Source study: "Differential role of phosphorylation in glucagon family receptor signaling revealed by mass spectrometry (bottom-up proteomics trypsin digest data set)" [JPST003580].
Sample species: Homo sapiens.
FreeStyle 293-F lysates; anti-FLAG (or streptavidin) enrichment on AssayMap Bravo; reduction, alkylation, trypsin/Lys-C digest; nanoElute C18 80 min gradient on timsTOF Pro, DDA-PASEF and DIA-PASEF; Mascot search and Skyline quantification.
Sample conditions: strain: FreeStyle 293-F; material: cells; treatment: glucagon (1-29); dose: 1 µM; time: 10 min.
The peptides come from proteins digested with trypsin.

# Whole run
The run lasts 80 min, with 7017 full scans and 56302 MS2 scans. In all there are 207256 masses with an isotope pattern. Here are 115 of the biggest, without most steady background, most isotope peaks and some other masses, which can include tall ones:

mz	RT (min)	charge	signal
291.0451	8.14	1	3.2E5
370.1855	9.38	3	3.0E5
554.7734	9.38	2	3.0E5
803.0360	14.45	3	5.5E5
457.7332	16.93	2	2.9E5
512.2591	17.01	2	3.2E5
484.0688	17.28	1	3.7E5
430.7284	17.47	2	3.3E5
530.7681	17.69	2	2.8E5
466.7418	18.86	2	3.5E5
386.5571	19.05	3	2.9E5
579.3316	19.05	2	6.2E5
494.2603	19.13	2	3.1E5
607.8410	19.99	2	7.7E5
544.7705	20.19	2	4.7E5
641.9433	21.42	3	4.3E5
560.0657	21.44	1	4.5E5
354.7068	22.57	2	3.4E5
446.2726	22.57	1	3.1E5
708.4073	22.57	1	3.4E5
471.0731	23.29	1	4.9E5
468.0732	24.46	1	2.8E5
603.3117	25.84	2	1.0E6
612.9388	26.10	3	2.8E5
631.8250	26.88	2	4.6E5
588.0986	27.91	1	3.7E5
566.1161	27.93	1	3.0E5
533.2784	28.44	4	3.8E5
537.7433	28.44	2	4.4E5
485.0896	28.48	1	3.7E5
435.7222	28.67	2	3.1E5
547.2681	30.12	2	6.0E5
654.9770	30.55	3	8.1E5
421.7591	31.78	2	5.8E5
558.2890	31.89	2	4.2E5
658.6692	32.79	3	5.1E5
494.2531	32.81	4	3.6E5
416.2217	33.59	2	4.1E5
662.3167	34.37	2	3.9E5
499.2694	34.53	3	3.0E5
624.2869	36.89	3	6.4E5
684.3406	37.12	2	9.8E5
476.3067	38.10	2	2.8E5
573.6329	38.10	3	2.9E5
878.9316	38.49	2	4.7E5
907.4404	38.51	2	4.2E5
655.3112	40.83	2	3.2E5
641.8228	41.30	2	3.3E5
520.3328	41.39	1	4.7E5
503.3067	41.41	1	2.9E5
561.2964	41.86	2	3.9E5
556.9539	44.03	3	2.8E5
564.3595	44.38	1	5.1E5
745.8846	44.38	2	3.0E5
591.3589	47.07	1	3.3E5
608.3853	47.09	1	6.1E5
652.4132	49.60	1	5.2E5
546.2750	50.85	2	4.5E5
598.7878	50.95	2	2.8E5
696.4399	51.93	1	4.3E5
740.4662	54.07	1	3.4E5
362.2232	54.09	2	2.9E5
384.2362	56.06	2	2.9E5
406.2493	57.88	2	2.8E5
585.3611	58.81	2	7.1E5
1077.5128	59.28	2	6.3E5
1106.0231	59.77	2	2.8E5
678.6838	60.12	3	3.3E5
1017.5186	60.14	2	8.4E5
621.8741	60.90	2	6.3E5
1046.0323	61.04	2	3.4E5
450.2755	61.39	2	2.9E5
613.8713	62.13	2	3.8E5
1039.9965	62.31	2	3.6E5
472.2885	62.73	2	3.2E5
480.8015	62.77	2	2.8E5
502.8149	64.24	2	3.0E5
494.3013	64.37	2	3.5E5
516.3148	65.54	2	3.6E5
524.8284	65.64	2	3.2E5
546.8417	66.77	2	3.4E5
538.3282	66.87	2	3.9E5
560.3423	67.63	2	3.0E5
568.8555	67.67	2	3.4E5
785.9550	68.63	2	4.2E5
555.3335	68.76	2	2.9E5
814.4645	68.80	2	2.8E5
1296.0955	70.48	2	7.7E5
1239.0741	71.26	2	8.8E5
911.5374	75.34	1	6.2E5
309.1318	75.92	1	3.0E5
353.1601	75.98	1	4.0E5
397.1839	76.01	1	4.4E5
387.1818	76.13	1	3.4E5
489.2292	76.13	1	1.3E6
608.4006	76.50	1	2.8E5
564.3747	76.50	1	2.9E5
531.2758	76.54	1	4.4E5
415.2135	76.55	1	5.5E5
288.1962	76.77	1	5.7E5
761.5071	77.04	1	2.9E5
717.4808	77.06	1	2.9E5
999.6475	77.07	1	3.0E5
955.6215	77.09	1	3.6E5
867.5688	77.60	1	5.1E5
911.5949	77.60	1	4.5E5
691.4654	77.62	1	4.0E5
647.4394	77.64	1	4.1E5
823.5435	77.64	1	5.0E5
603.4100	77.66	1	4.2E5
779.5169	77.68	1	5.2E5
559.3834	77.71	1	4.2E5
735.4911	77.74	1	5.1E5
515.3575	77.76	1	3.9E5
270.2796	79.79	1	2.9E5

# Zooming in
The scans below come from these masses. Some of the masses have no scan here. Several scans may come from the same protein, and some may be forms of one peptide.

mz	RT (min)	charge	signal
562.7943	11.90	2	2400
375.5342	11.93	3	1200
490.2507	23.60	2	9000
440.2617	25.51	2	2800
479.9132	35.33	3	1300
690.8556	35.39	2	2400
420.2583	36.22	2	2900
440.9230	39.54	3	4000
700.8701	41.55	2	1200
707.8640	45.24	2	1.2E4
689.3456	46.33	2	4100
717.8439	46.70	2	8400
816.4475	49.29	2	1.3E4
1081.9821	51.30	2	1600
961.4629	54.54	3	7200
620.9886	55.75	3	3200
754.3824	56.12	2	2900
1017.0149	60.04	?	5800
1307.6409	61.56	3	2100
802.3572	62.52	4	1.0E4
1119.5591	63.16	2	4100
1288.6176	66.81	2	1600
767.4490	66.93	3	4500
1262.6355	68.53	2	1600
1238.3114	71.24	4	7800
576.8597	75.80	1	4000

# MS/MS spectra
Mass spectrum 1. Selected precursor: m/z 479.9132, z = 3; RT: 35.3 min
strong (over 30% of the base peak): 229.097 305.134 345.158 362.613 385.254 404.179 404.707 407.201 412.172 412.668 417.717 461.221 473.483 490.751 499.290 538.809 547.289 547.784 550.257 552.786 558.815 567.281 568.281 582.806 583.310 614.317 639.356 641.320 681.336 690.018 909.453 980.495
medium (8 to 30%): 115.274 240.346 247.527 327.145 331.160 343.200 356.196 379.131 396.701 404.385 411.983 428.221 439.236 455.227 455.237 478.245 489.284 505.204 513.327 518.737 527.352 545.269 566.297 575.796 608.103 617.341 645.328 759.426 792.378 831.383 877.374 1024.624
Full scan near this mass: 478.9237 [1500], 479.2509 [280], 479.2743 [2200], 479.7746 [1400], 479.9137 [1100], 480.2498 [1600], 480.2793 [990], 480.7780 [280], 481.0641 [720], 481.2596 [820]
Peak annotations: 385.254 y3; 499.290 y4; 614.317 y5; 404.707 y6²⁺; 909.453 y7; 455.227 y7²⁺; 980.495 y8; 490.751 y8²⁺; 547.289 y9²⁺; 582.806 y10²⁺; 639.356 y11²⁺; 345.158 b3; 327.145 b3-H2O; 461.221 b8-H2O²⁺; 518.737 b9-NH3²⁺; 583.310 y10²⁺ isotope
Possible sequences:
1. C(cam)LALATH(cam)DNPLR 75%

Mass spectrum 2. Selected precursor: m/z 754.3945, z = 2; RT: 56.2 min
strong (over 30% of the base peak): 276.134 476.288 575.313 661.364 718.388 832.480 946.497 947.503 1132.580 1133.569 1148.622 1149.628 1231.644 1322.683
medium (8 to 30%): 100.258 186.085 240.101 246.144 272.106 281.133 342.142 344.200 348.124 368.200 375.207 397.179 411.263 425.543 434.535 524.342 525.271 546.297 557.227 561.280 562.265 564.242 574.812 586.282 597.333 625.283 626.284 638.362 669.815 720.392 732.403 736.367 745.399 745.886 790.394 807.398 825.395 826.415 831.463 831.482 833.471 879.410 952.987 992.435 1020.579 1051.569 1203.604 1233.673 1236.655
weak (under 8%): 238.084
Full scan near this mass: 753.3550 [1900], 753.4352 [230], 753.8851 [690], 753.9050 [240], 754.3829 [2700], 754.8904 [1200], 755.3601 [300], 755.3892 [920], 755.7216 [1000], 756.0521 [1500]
Peak annotations: 476.288 y4; 661.364 y6; 718.388 y7; 831.463 y8; 946.497 y9; 1132.580 y10; 1231.644 y11; 276.134 b2; 375.207 b3; 561.280 b4; 947.503 y9 isotope
Possible sequences:
1. FQVWDLGGQTSIR isolated at M+1 90%

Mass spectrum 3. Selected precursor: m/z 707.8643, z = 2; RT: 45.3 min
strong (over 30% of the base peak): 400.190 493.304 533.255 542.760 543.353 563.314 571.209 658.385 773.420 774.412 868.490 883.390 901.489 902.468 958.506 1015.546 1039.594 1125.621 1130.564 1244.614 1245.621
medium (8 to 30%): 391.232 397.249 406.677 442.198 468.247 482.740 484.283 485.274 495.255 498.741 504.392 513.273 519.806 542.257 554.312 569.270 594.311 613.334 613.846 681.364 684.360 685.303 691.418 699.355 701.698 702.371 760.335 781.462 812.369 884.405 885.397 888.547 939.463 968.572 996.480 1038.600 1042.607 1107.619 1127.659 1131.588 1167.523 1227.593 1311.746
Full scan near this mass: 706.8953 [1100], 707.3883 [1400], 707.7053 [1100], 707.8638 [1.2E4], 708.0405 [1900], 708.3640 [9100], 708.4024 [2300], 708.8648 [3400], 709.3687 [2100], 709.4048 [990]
Peak annotations: 658.385 y6; 773.420 y7; 902.468 y8; 1015.546 y9; 1130.564 y10; 1244.614 y11; 400.190 b3; 513.273 b4; 1227.593 y11-NH3; 495.255 b4-H2O; 485.274 a4; 699.355 precursor-NH3²⁺; 1245.621 y11 isotope
Possible sequences:
1. (cam)-LNDLEDALQQAK 80%

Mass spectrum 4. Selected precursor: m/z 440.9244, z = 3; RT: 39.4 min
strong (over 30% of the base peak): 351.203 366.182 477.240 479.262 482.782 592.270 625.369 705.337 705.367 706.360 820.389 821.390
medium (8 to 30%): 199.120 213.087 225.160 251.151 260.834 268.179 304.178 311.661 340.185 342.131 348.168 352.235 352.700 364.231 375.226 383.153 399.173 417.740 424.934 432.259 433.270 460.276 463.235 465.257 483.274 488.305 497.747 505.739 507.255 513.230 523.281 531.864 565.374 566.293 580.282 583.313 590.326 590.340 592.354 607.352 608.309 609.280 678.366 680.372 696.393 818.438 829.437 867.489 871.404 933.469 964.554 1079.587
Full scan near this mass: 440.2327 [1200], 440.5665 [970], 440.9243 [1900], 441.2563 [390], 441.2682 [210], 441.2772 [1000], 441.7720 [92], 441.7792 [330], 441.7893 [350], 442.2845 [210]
Peak annotations: 375.226 y3; 488.305 y4; 625.369 y5; 867.489 y7; 964.554 y8; 482.782 y8²⁺; 1079.587 y9; 583.313 b5; 696.393 b6; 607.352 y5-H2O; 304.178 y5-H2O²⁺; 225.160 b2-NH3; 340.185 b3-NH3; 566.293 b5-NH3; 465.257 b8-NH3²⁺; 342.131 internal DPE; 366.182 internal HLD; 479.262 internal LHLD; 705.367 internal PELHLD
Possible sequences:
1. KLDPELHLDIK 99%

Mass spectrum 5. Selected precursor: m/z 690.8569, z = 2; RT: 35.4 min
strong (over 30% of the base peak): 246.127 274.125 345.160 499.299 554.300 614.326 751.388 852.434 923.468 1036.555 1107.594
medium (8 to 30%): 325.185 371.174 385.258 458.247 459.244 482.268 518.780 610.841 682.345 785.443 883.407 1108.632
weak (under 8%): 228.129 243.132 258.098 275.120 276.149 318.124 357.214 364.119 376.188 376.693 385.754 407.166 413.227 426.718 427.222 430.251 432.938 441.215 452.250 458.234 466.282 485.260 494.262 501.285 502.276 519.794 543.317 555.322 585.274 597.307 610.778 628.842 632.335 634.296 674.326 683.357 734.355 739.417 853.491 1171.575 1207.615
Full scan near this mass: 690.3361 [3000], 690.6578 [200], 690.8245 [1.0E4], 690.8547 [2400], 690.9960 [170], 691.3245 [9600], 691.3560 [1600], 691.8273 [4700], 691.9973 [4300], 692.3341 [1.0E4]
Peak annotations: 385.258 y3; 499.299 y4; 614.326 y5; 751.388 y6; 852.434 y7; 426.718 y7²⁺; 923.468 y8; 1036.555 y9; 518.780 y9²⁺; 1107.594 y10; 554.300 y10²⁺; 610.841 y11²⁺; 274.125 b2; 345.160 b3; 458.247 b4; 482.268 y4-NH3; 597.307 y5-NH3; 734.355 y6-NH3; 246.127 a2; 430.251 a4; 682.345 precursor-NH3²⁺; 325.185 internal NPL; 357.214 internal ALAT
Possible sequences:
1. C(cam)LALATHDNPLR 99%

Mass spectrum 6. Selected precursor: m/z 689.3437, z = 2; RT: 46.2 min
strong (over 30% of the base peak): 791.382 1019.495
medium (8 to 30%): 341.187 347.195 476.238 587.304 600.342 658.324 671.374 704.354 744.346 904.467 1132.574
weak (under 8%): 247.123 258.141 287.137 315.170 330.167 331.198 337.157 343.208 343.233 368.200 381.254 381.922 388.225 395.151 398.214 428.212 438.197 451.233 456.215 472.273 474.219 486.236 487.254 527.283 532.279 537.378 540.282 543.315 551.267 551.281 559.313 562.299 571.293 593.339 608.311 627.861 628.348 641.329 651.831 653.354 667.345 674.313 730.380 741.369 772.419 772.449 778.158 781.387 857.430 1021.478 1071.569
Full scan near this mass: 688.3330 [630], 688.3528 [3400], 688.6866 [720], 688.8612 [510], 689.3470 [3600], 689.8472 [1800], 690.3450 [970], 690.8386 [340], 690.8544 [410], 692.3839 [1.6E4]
Peak annotations: 347.195 y3; 476.238 y4; 704.354 y6; 791.382 y7; 904.467 y8; 1019.495 y9; 1132.574 y10; 474.219 b5; 587.304 b6; 330.167 y3-NH3; 608.311 y11-H2O²⁺; 651.831 y12-H2O²⁺; 341.187 b4-H2O; 456.215 b5-H2O; 559.313 a6
Possible sequences:
1. GSTLDLSDLEAEK 99%

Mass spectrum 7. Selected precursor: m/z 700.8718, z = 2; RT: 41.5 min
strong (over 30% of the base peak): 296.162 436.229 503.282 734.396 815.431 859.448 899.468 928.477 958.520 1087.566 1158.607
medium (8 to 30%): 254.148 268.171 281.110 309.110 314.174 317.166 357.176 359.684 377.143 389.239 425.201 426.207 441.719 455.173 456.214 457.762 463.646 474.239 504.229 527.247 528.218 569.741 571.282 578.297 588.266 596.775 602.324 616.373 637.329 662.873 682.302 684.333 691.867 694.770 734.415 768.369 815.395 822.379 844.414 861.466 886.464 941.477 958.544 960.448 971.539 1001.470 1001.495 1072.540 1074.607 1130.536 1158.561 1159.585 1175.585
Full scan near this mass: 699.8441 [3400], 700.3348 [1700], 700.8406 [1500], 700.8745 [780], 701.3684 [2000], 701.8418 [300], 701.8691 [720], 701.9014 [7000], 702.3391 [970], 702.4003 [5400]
Peak annotations: 389.239 y3; 503.282 y4; 616.373 y5; 859.448 y7; 958.520 y8; 1087.566 y9; 1158.607 y10; 314.174 b3; 941.477 y8-NH3; 571.282 y10-NH3²⁺; 296.162 b3-H2O; 425.201 b4-H2O; 691.867 precursor-H2O²⁺; 357.176 internal NEI
Possible sequences:
1. EIAEVNEINLEK 99%

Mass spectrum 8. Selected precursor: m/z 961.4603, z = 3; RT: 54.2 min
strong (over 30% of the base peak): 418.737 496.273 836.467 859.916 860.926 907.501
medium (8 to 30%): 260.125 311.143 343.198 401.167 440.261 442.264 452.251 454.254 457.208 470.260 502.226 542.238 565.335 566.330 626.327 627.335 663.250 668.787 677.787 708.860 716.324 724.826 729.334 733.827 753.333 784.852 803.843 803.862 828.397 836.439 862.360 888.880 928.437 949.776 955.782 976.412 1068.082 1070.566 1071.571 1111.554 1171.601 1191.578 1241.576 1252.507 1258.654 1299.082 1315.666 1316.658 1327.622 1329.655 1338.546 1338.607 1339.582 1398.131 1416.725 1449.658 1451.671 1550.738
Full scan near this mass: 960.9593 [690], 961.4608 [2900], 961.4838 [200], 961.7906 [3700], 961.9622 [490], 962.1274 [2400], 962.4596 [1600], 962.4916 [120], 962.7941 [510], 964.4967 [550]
Peak annotations: 440.261 y3; 626.327 y5; 836.467 y7; 418.737 y7²⁺; 907.501 y8; 454.254 y8²⁺; 1070.566 y9; 1171.601 y10; 1258.654 y11; 1315.666 y12; 1416.725 y13; 708.860 y13²⁺; 1327.622 y24²⁺; 928.437 y25³⁺; 401.167 b4; 862.360 b8; 976.412 b9; 1252.507 b11; 955.782 precursor-NH3³⁺; 496.273 internal PIGEV; 1071.571 y9 isotope; 1316.658 y12 isotope
Possible sequences:
1. VEGDTC(cam)SLNEFTITGSTYAPIGEVH(cam)K 70%

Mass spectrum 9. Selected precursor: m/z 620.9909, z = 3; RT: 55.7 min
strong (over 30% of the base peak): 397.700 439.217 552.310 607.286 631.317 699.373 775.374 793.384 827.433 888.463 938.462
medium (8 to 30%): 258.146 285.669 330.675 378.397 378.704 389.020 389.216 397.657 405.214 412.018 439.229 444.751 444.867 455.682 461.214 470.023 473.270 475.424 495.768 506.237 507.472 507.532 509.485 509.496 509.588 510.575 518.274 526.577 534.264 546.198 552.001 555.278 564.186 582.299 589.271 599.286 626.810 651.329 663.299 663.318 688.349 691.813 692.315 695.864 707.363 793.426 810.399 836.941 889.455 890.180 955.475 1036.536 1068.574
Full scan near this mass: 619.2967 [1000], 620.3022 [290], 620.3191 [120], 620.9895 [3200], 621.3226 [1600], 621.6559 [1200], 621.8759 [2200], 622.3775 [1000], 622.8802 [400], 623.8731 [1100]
Peak annotations: 439.217 y3; 552.310 y4; 699.373 y5; 827.433 y6; 1068.574 y8; 506.237 b4; 607.286 b5; 793.384 b7; 258.146 y2-H2O; 810.399 y6-NH3; 405.214 y6-H2O²⁺; 938.462 y7-NH3; 589.271 b5-H2O; 688.349 b6-H2O; 775.374 b7-H2O; 888.463 b8-H2O; 389.216 internal QFI
Possible sequences:
1. (cam)-DPVHTVSLQQFIYEK 55%
2. DPVH(cam)TVSLQQFIYEK 15%
The peaks do not settle the modification site.

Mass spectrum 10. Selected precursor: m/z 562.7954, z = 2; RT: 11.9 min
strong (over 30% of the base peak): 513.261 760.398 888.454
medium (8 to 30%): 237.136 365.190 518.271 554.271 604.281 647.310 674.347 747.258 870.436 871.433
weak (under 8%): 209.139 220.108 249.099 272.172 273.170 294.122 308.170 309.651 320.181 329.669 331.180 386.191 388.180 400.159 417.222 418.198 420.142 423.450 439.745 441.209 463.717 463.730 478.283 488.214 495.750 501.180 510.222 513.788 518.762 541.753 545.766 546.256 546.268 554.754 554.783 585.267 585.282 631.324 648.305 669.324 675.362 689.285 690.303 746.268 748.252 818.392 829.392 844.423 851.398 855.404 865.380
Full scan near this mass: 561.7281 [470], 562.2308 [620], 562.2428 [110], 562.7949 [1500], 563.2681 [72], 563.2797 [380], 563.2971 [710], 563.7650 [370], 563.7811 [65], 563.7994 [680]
Peak annotations: 417.222 y3; 518.271 y4; 647.310 y5; 760.398 y6; 888.454 y7; 513.261 y8²⁺; 237.136 b2; 365.190 b3; 478.283 b4; 870.436 y7-H2O; 871.433 y7-NH3; 209.139 a2
Possible sequences:
1. VHQLETQNR 99%

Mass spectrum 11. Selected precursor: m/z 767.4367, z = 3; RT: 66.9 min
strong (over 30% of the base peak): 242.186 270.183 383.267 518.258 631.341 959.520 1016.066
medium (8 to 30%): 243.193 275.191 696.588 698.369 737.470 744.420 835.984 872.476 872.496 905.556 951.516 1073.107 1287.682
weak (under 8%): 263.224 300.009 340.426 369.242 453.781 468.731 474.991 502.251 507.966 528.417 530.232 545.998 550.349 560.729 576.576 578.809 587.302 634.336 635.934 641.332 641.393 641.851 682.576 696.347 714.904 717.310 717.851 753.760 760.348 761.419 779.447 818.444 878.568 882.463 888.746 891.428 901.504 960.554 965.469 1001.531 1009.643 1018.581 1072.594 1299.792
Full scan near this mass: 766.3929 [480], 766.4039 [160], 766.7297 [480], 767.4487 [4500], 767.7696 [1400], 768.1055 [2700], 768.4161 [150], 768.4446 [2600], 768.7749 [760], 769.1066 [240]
Peak annotations: 518.258 y4; 631.341 y5; 744.420 y6; 872.476 y7; 1001.531 y8; 698.369 y12²⁺; 959.520 y17²⁺; 1016.066 y18²⁺; 1072.594 y19²⁺; 270.183 b2; 383.267 b3; 737.470 b6; 369.242 b6²⁺; 905.556 b8; 1299.792 b12; 714.904 b13²⁺; 641.332 y11-NH3²⁺; 641.393 b12-H2O²⁺; 242.186 a2; 761.419 precursor-H2O³⁺
Possible sequences:
1. (cam)-VLLPTRPAPPTVEQILEDVR 80%

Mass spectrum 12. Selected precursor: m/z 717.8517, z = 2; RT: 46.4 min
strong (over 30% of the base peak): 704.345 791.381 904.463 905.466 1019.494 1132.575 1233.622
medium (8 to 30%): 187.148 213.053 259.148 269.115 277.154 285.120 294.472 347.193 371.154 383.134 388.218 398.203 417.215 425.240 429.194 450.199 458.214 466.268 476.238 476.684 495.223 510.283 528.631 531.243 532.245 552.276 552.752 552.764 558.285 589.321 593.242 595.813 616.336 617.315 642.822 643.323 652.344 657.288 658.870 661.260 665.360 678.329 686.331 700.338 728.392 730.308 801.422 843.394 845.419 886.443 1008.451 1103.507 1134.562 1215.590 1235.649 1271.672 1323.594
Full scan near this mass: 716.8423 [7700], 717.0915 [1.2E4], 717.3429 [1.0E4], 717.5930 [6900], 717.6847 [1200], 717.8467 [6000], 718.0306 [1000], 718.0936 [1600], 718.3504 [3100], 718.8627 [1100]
Peak annotations: none made
Possible sequences: no reliable match

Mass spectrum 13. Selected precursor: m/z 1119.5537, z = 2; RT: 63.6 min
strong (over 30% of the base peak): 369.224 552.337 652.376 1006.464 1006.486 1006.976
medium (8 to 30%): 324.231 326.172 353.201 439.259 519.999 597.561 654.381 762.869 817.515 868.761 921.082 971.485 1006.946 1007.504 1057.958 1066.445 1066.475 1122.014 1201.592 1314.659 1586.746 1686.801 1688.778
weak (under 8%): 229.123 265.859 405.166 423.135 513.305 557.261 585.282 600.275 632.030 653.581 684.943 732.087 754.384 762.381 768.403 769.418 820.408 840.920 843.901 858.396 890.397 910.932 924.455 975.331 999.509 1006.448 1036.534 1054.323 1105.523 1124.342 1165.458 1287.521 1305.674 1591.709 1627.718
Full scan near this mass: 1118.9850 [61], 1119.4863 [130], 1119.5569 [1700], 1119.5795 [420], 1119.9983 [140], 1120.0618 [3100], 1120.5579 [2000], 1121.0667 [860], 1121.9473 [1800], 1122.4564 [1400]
Peak annotations: 369.224 y3; 652.376 y6; 971.485 y9; 1201.592 y11; 1314.659 y12; 1686.801 y15; 843.901 y15²⁺; 1006.464 y18²⁺; 324.231 b3; 552.337 b5; 924.455 b8; 1586.746 b14; 326.172 internal PVE; 439.259 internal LPVE
Possible sequences:
1. LLPVEPC(cam)DLTEGFDPSVPPR 90%

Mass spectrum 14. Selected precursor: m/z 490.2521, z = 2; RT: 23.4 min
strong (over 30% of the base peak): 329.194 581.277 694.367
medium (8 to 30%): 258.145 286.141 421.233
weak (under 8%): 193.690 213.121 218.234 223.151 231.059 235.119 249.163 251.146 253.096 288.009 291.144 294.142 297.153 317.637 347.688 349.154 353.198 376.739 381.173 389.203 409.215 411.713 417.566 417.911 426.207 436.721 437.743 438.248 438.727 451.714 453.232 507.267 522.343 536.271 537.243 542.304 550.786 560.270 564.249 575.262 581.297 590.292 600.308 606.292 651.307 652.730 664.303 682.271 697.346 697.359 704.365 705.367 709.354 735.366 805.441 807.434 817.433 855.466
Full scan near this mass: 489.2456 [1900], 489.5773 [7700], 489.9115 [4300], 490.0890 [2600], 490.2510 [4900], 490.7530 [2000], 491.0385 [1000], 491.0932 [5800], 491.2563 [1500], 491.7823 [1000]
Peak annotations: 329.194 y3; 581.277 y5; 291.144 y5²⁺; 694.367 y6; 347.688 y6²⁺; 807.434 y7; 286.141 b2; 651.307 b5; 426.207 y4-H2O; 564.249 y5-NH3; 258.145 a2
Possible sequences:
1. (cam)-DIIHDPGR 50%
2. D(cam)IIHDPGR 20%
The peaks do not settle the modification site.

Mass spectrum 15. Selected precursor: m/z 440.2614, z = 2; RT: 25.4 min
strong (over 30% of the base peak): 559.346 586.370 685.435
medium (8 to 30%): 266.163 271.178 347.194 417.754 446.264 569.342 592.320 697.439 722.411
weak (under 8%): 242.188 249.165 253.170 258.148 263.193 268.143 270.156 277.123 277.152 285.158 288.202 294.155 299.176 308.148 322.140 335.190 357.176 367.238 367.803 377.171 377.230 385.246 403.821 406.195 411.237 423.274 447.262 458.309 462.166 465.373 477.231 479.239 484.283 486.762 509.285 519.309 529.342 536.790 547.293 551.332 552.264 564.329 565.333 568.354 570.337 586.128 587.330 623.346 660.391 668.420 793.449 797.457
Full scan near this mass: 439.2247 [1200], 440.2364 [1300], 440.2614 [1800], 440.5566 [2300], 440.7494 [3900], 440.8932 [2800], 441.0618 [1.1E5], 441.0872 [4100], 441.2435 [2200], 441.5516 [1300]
Peak annotations: 288.202 y2; 458.309 y4; 586.370 y5; 685.435 y6; 294.155 b2; 479.239 b4; 592.320 b5; 271.178 y2-NH3; 569.342 y5-NH3; 266.163 a2; 564.329 a5; 285.158 internal VQG
Possible sequences:
1. (cam)-HVQGILR 50%
2. H(cam)VQGILR 40%
The peaks do not settle the modification site.

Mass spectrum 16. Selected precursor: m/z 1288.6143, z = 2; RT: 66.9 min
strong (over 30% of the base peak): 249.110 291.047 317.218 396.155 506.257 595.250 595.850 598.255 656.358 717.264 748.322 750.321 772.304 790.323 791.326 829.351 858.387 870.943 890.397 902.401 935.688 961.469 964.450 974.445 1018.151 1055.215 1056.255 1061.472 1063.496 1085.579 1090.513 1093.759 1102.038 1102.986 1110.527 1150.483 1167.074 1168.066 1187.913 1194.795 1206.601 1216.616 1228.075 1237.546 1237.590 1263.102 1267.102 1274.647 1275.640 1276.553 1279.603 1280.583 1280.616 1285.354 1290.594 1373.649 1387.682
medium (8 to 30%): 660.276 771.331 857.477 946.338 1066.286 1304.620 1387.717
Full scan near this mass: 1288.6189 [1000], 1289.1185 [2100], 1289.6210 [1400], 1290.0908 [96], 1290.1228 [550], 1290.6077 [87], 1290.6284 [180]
Peak annotations: 317.218 y3; 961.469 y8; 1090.513 y9; 1274.647 y11; 1387.717 y12; 1167.074 y21²⁺; 902.401 b7; 1373.649 b12; 772.304 b6-NH3; 1279.603 precursor-H2O²⁺
Possible sequences:
1. (cam)-WNTDNTLGTEIAIEDQIC(cam)QGLK 35%

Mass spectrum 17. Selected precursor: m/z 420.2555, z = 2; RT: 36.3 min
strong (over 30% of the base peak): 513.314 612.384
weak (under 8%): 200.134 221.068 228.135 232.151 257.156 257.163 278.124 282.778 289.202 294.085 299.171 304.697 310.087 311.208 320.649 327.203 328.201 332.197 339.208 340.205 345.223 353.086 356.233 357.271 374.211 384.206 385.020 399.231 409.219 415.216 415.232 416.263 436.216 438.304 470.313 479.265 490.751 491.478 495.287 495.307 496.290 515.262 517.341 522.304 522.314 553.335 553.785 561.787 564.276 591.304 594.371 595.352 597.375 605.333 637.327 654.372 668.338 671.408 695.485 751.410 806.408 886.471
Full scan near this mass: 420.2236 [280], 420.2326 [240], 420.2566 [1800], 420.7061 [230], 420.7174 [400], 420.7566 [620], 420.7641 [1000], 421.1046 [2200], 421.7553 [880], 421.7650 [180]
Peak annotations: 345.223 y3; 416.263 y4; 513.314 y5; 257.163 y5²⁺; 612.384 y6; 228.135 b2; 327.203 b3; 495.287 b5; 328.201 y3-NH3; 399.231 y4-NH3; 496.290 y5-NH3; 595.352 y6-NH3
Possible sequences:
1. (cam)-GLVPAGIR 40%

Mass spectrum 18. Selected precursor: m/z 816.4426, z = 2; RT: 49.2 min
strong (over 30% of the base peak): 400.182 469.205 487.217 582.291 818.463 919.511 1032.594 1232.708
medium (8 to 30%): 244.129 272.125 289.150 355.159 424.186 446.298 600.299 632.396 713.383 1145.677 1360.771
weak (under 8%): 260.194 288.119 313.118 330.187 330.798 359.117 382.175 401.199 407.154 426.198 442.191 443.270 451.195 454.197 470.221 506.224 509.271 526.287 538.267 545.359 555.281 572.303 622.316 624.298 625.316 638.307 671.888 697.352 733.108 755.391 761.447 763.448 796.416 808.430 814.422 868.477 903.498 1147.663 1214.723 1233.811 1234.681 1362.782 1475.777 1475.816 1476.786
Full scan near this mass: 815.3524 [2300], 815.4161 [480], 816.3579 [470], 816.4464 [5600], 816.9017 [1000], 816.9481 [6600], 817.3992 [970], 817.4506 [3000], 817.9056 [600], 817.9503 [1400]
Peak annotations: 260.194 y2; 446.298 y4; 545.359 y5; 632.396 y6; 761.447 y7; 818.463 y8; 919.511 y9; 1032.594 y10; 1145.677 y11; 1232.708 y12; 1360.771 y13; 1475.777 y14; 272.125 b2; 400.182 b3; 487.217 b4; 600.299 b5; 713.383 b6; 814.422 b7; 671.888 y13-H2O²⁺; 382.175 b3-H2O; 469.205 b4-H2O; 582.291 b5-H2O; 796.416 b7-H2O; 244.129 a2; 572.303 a5; 288.119 internal TGE; 1476.786 y14 isotope
Possible sequences:
1. (cam)-VDQSILTGESVSVIK 90%

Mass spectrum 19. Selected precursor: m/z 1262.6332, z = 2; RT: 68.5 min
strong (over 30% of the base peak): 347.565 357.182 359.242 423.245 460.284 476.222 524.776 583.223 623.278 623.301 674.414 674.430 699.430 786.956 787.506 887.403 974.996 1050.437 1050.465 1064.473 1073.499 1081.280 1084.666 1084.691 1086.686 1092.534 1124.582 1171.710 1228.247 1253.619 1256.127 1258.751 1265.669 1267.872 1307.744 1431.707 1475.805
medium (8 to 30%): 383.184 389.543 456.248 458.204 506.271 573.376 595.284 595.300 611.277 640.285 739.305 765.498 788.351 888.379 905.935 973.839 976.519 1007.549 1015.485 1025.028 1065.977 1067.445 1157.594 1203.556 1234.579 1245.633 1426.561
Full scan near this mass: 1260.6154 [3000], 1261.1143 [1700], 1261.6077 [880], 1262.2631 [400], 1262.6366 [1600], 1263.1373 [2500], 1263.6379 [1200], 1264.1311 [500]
Peak annotations: 359.242 y3; 460.284 y4; 573.376 y5; 674.414 y6; 787.506 y7; 1084.666 y10; 1171.710 y11; 1258.751 y12; 1025.028 y18²⁺; 1124.582 y20²⁺; 476.222 b4; 623.278 b5; 887.403 b7; 1050.465 b8; 458.204 b4-H2O; 1253.619 precursor-H2O²⁺
Possible sequences:
1. FEQAFYTYDTSSPSILTLTAIR 99%

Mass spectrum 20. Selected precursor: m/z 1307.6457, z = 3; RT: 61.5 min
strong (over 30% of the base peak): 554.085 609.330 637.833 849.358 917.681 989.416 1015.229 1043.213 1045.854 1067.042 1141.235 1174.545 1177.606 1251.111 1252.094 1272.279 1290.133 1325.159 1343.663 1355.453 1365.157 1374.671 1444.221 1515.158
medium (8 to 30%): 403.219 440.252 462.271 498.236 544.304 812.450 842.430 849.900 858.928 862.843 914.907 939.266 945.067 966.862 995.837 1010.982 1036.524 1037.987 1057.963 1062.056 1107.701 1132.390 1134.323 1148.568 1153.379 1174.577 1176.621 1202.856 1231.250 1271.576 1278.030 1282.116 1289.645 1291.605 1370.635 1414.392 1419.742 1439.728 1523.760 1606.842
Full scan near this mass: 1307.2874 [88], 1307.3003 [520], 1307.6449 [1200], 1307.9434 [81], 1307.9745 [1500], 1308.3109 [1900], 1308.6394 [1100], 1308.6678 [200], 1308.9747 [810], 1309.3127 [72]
Peak annotations: 462.271 y4; 609.330 y5; 1419.742 y12; 1289.645 y22²⁺; 1325.159 y23²⁺; 1174.545 b11; 637.833 y11-NH3²⁺; 858.928 y14-NH3²⁺; 1365.157 y24-NH3²⁺
Possible sequences:
1. QSVNISLSGC(cam)QPAPEGYSPTLQWQQQQVAQFSTVR isolated at M+1 25%
2. QSVNISLSGC(cam)QPAPEGYSPTLQ(deam)WQQQQVAQFSTVR 5%
The 1 Da shift has two readings: isotope or deamidation.

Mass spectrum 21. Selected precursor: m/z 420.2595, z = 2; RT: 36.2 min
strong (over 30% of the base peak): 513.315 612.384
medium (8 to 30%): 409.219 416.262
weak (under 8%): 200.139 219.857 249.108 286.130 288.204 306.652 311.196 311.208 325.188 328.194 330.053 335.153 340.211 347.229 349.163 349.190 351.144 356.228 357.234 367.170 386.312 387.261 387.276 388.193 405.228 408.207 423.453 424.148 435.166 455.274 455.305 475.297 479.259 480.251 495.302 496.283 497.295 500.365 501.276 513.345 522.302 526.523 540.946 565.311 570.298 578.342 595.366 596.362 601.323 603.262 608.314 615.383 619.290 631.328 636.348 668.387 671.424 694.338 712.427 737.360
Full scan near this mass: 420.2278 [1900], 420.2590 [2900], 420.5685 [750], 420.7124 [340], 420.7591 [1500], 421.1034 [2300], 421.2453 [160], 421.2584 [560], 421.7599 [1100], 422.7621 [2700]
Peak annotations: 288.204 y2; 416.262 y4; 513.315 y5; 612.384 y6; 496.283 y5-NH3; 200.139 a2; 325.188 internal VPAG
Possible sequences:
1. (cam)-GLVPAGIR 70%

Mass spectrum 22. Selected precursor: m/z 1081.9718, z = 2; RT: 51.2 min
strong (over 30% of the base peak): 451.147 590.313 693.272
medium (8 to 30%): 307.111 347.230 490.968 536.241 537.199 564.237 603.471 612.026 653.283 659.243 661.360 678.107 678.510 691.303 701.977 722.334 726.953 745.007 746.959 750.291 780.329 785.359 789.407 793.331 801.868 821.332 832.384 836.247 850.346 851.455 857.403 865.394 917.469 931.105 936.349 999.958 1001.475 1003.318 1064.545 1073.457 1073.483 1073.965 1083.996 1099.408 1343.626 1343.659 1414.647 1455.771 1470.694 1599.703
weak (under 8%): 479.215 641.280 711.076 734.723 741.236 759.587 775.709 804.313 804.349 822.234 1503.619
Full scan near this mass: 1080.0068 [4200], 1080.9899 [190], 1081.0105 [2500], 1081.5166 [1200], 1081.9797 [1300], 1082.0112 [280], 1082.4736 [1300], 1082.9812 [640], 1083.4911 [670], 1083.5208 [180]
Peak annotations: 1470.694 y13; 693.272 b6; 750.291 b7; 1073.457 precursor-NH3²⁺; 1073.965 precursor-NH3²⁺ isotope
Possible sequences:
1. AC(cam)C(cam)ISTGGH(cam)SQC(cam)SESLPVR 20%
2. WISERGSWTC(cam)ELC(cam)C(cam)YR 20%
3. AC(cam)C(cam)ISTGGHSQC(cam)SE(cam)SLPVR 5%

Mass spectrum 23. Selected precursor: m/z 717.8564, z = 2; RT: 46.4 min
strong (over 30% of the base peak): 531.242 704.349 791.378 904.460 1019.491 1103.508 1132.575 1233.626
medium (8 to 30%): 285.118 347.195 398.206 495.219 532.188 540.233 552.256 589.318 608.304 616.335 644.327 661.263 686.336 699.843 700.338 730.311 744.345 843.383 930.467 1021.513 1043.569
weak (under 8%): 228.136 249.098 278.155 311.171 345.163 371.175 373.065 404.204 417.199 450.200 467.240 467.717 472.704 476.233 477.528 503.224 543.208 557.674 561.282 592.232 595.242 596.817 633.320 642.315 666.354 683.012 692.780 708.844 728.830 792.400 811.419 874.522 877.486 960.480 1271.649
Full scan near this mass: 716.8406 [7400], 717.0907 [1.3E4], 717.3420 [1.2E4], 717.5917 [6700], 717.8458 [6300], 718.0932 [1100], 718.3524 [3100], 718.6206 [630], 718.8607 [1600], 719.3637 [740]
Peak annotations: none made
Possible sequences: no reliable match

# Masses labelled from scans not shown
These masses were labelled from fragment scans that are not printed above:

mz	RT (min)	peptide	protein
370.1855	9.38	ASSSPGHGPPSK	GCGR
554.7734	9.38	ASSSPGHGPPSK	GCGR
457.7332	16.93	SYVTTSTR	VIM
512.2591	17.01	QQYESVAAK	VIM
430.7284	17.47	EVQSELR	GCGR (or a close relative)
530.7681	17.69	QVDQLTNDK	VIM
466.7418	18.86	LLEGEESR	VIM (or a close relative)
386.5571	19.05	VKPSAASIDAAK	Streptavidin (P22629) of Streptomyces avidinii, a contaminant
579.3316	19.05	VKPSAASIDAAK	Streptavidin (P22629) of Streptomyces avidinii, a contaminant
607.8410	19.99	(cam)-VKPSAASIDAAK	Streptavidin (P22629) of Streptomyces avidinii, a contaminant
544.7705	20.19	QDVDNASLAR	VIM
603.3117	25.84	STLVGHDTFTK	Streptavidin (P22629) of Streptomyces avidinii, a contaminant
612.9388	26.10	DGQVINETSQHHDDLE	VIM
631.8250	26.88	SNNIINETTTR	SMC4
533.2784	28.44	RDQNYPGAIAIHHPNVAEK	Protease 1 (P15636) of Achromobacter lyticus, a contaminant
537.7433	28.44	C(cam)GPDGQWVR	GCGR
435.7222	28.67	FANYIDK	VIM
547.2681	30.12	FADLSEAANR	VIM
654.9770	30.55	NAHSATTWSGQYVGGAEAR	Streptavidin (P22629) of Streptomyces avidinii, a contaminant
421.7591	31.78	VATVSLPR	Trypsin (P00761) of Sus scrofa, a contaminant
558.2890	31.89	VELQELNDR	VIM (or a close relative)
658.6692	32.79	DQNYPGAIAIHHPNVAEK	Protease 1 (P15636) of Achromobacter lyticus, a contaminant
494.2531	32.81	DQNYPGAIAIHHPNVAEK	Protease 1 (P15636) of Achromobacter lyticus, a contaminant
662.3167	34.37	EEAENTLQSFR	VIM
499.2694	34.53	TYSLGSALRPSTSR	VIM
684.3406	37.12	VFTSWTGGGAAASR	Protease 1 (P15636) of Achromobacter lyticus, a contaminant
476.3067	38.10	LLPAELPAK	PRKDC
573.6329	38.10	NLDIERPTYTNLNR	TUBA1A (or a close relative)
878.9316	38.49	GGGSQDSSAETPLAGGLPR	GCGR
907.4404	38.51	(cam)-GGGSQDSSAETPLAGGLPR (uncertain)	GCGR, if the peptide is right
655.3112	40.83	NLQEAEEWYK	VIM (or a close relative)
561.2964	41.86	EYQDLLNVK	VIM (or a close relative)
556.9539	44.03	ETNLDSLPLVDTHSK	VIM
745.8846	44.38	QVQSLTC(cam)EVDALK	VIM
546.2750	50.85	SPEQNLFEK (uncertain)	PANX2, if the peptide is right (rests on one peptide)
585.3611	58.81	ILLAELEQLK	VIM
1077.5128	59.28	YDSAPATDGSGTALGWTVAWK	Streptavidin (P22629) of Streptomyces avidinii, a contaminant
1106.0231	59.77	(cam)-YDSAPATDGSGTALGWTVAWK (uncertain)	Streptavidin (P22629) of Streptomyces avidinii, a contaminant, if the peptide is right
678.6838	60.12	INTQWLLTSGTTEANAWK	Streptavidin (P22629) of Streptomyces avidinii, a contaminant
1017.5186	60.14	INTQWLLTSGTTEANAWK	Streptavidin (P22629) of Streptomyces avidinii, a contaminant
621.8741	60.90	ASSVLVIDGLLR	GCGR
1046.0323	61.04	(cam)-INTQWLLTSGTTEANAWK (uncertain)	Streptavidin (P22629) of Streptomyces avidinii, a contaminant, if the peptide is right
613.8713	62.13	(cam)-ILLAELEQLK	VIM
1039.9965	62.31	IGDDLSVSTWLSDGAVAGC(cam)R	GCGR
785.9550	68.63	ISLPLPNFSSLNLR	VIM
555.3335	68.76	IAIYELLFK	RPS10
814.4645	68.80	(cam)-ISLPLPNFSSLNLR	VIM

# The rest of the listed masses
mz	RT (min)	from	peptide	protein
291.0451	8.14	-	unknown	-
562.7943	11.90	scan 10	VHQLETQNR	INA
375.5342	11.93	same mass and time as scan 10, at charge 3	VHQLETQNR	INA
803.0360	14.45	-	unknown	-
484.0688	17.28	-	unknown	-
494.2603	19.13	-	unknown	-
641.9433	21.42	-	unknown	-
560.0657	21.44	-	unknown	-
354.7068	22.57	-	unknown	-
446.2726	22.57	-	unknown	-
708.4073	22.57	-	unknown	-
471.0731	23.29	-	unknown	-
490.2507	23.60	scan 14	(cam)-DIIHDPGR (only a guess)	RPL8, if the peptide is right
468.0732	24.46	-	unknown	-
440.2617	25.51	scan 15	(cam)-HVQGILR (site uncertain)	SNRPGP15 (or a close relative)
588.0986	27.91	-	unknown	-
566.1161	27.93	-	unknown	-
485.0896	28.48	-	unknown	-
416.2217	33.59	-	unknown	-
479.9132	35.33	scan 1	C(cam)LALATH(cam)DNPLR (uncertain)	ATP2A2, if the peptide is right
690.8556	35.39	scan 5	C(cam)LALATHDNPLR	ATP2A2
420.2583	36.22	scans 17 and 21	(cam)-GLVPAGIR (uncertain)	SLC25A10, if the peptide is right
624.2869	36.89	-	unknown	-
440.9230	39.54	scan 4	KLDPELHLDIK	ILF2
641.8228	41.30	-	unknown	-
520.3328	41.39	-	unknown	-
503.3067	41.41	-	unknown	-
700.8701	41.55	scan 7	EIAEVNEINLEK	KNTC1
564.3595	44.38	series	probably a PEG-type polymer or detergent, one of a series 44.026 Da apart in neutral mass	-
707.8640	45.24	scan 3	(cam)-LNDLEDALQQAK (uncertain)	KRT1 (or a close relative), a contaminant, if the peptide is right
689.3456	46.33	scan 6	GSTLDLSDLEAEK	SCD
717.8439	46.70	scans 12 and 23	unknown	-
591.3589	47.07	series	probably a PEG-type polymer or detergent, one of a series 44.026 Da apart in neutral mass	-
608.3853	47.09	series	probably a PEG-type polymer or detergent, one of a series 44.026 Da apart in neutral mass	-
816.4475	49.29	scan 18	(cam)-VDQSILTGESVSVIK	ATP2A2 (or a close relative)
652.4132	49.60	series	probably a PEG-type polymer or detergent, one of a series 44.026 Da apart in neutral mass	-
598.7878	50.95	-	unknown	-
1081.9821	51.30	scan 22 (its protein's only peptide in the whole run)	AC(cam)C(cam)ISTGGH(cam)SQC(cam)SESLPVR (only a guess)	FNDC3B, if the peptide is right (rests on one peptide)
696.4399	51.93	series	probably a PEG-type polymer or detergent, one of a series 44.026 Da apart in neutral mass	-
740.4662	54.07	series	probably a PEG-type polymer or detergent, one of a series 44.026 Da apart in neutral mass	-
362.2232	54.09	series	probably a PEG-type polymer or detergent, one of a series 44.026 Da apart in neutral mass	-
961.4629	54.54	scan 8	VEGDTC(cam)SLNEFTITGSTYAPIGEVH(cam)K (uncertain)	ATP2A2, if the peptide is right
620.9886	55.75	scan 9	(cam)-DPVHTVSLQQFIYEK (uncertain)	IPO11, if the peptide is right
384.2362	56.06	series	probably a PEG-type polymer or detergent, one of a series 44.026 Da apart in neutral mass	-
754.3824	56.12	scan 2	FQVWDLGGQTSIR isolated at M+1	ARL1
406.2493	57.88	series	probably a PEG-type polymer or detergent, one of a series 44.026 Da apart in neutral mass	-
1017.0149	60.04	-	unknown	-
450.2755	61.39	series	probably a PEG-type polymer or detergent, one of a series 44.026 Da apart in neutral mass	-
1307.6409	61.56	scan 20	QSVNISLSGC(cam)QPAPEGYSPTLQWQQQQVAQFSTVR isolated at M+1 (only a guess)	GEMIN2, if the peptide is right
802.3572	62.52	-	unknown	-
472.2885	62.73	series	probably a PEG-type polymer or detergent, one of a series 44.026 Da apart in neutral mass	-
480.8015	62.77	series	probably a PEG-type polymer or detergent, one of a series 44.026 Da apart in neutral mass	-
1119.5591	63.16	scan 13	LLPVEPC(cam)DLTEGFDPSVPPR	GEMIN2
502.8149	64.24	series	probably a PEG-type polymer or detergent, one of a series 44.026 Da apart in neutral mass	-
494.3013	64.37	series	probably a PEG-type polymer or detergent, one of a series 44.026 Da apart in neutral mass	-
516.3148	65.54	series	probably a PEG-type polymer or detergent, one of a series 44.026 Da apart in neutral mass	-
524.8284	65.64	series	probably a PEG-type polymer or detergent, one of a series 44.026 Da apart in neutral mass	-
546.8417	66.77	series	probably a PEG-type polymer or detergent, one of a series 44.026 Da apart in neutral mass	-
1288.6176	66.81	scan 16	(cam)-WNTDNTLGTEIAIEDQIC(cam)QGLK (only a guess)	VDAC2, if the peptide is right
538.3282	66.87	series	probably a PEG-type polymer or detergent, one of a series 44.026 Da apart in neutral mass	-
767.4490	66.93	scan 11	(cam)-VLLPTRPAPPTVEQILEDVR (uncertain)	C19orf25, if the peptide is right
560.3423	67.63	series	probably a PEG-type polymer or detergent, one of a series 44.026 Da apart in neutral mass	-
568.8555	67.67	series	probably a PEG-type polymer or detergent, one of a series 44.026 Da apart in neutral mass	-
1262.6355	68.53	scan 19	FEQAFYTYDTSSPSILTLTAIR	NOMO1 (or a close relative)
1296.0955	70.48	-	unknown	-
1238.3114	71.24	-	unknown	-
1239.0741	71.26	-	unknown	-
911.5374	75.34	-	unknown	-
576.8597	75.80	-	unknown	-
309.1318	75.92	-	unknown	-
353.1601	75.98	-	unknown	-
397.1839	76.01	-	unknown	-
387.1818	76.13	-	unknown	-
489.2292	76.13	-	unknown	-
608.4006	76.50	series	probably a PEG-type polymer or detergent, one of a series 44.026 Da apart in neutral mass	-
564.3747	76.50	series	probably a PEG-type polymer or detergent, one of a series 44.026 Da apart in neutral mass	-
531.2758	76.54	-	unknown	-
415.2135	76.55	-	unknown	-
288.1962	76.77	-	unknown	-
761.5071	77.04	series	probably a PEG-type polymer or detergent, one of a series 44.026 Da apart in neutral mass	-
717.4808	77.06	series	probably a PEG-type polymer or detergent, one of a series 44.026 Da apart in neutral mass	-
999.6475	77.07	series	probably a PEG-type polymer or detergent, one of a series 44.026 Da apart in neutral mass	-
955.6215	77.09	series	probably a PEG-type polymer or detergent, one of a series 44.026 Da apart in neutral mass	-
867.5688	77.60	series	probably a PEG-type polymer or detergent, one of a series 44.026 Da apart in neutral mass	-
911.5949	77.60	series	probably a PEG-type polymer or detergent, one of a series 44.026 Da apart in neutral mass	-
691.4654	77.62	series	probably a PEG-type polymer or detergent, one of a series 44.026 Da apart in neutral mass	-
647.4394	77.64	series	probably a PEG-type polymer or detergent, one of a series 44.026 Da apart in neutral mass	-
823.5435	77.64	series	probably a PEG-type polymer or detergent, one of a series 44.026 Da apart in neutral mass	-
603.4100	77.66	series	probably a PEG-type polymer or detergent, one of a series 44.026 Da apart in neutral mass	-
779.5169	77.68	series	probably a PEG-type polymer or detergent, one of a series 44.026 Da apart in neutral mass	-
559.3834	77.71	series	probably a PEG-type polymer or detergent, one of a series 44.026 Da apart in neutral mass	-
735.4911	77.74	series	probably a PEG-type polymer or detergent, one of a series 44.026 Da apart in neutral mass	-
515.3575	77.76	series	probably a PEG-type polymer or detergent, one of a series 44.026 Da apart in neutral mass	-
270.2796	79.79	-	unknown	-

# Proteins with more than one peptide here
- Scans 5 and 18: 2 peptides of Sarcoplasmic/endoplasmic reticulum calcium ATPase 2 (ATP2A2, P16615). These scans cover residues 175-189 and 560-571 of its 1042 residues. 1 of the peptides could also come from a close relative. Scans 1 and 8 may belong here too.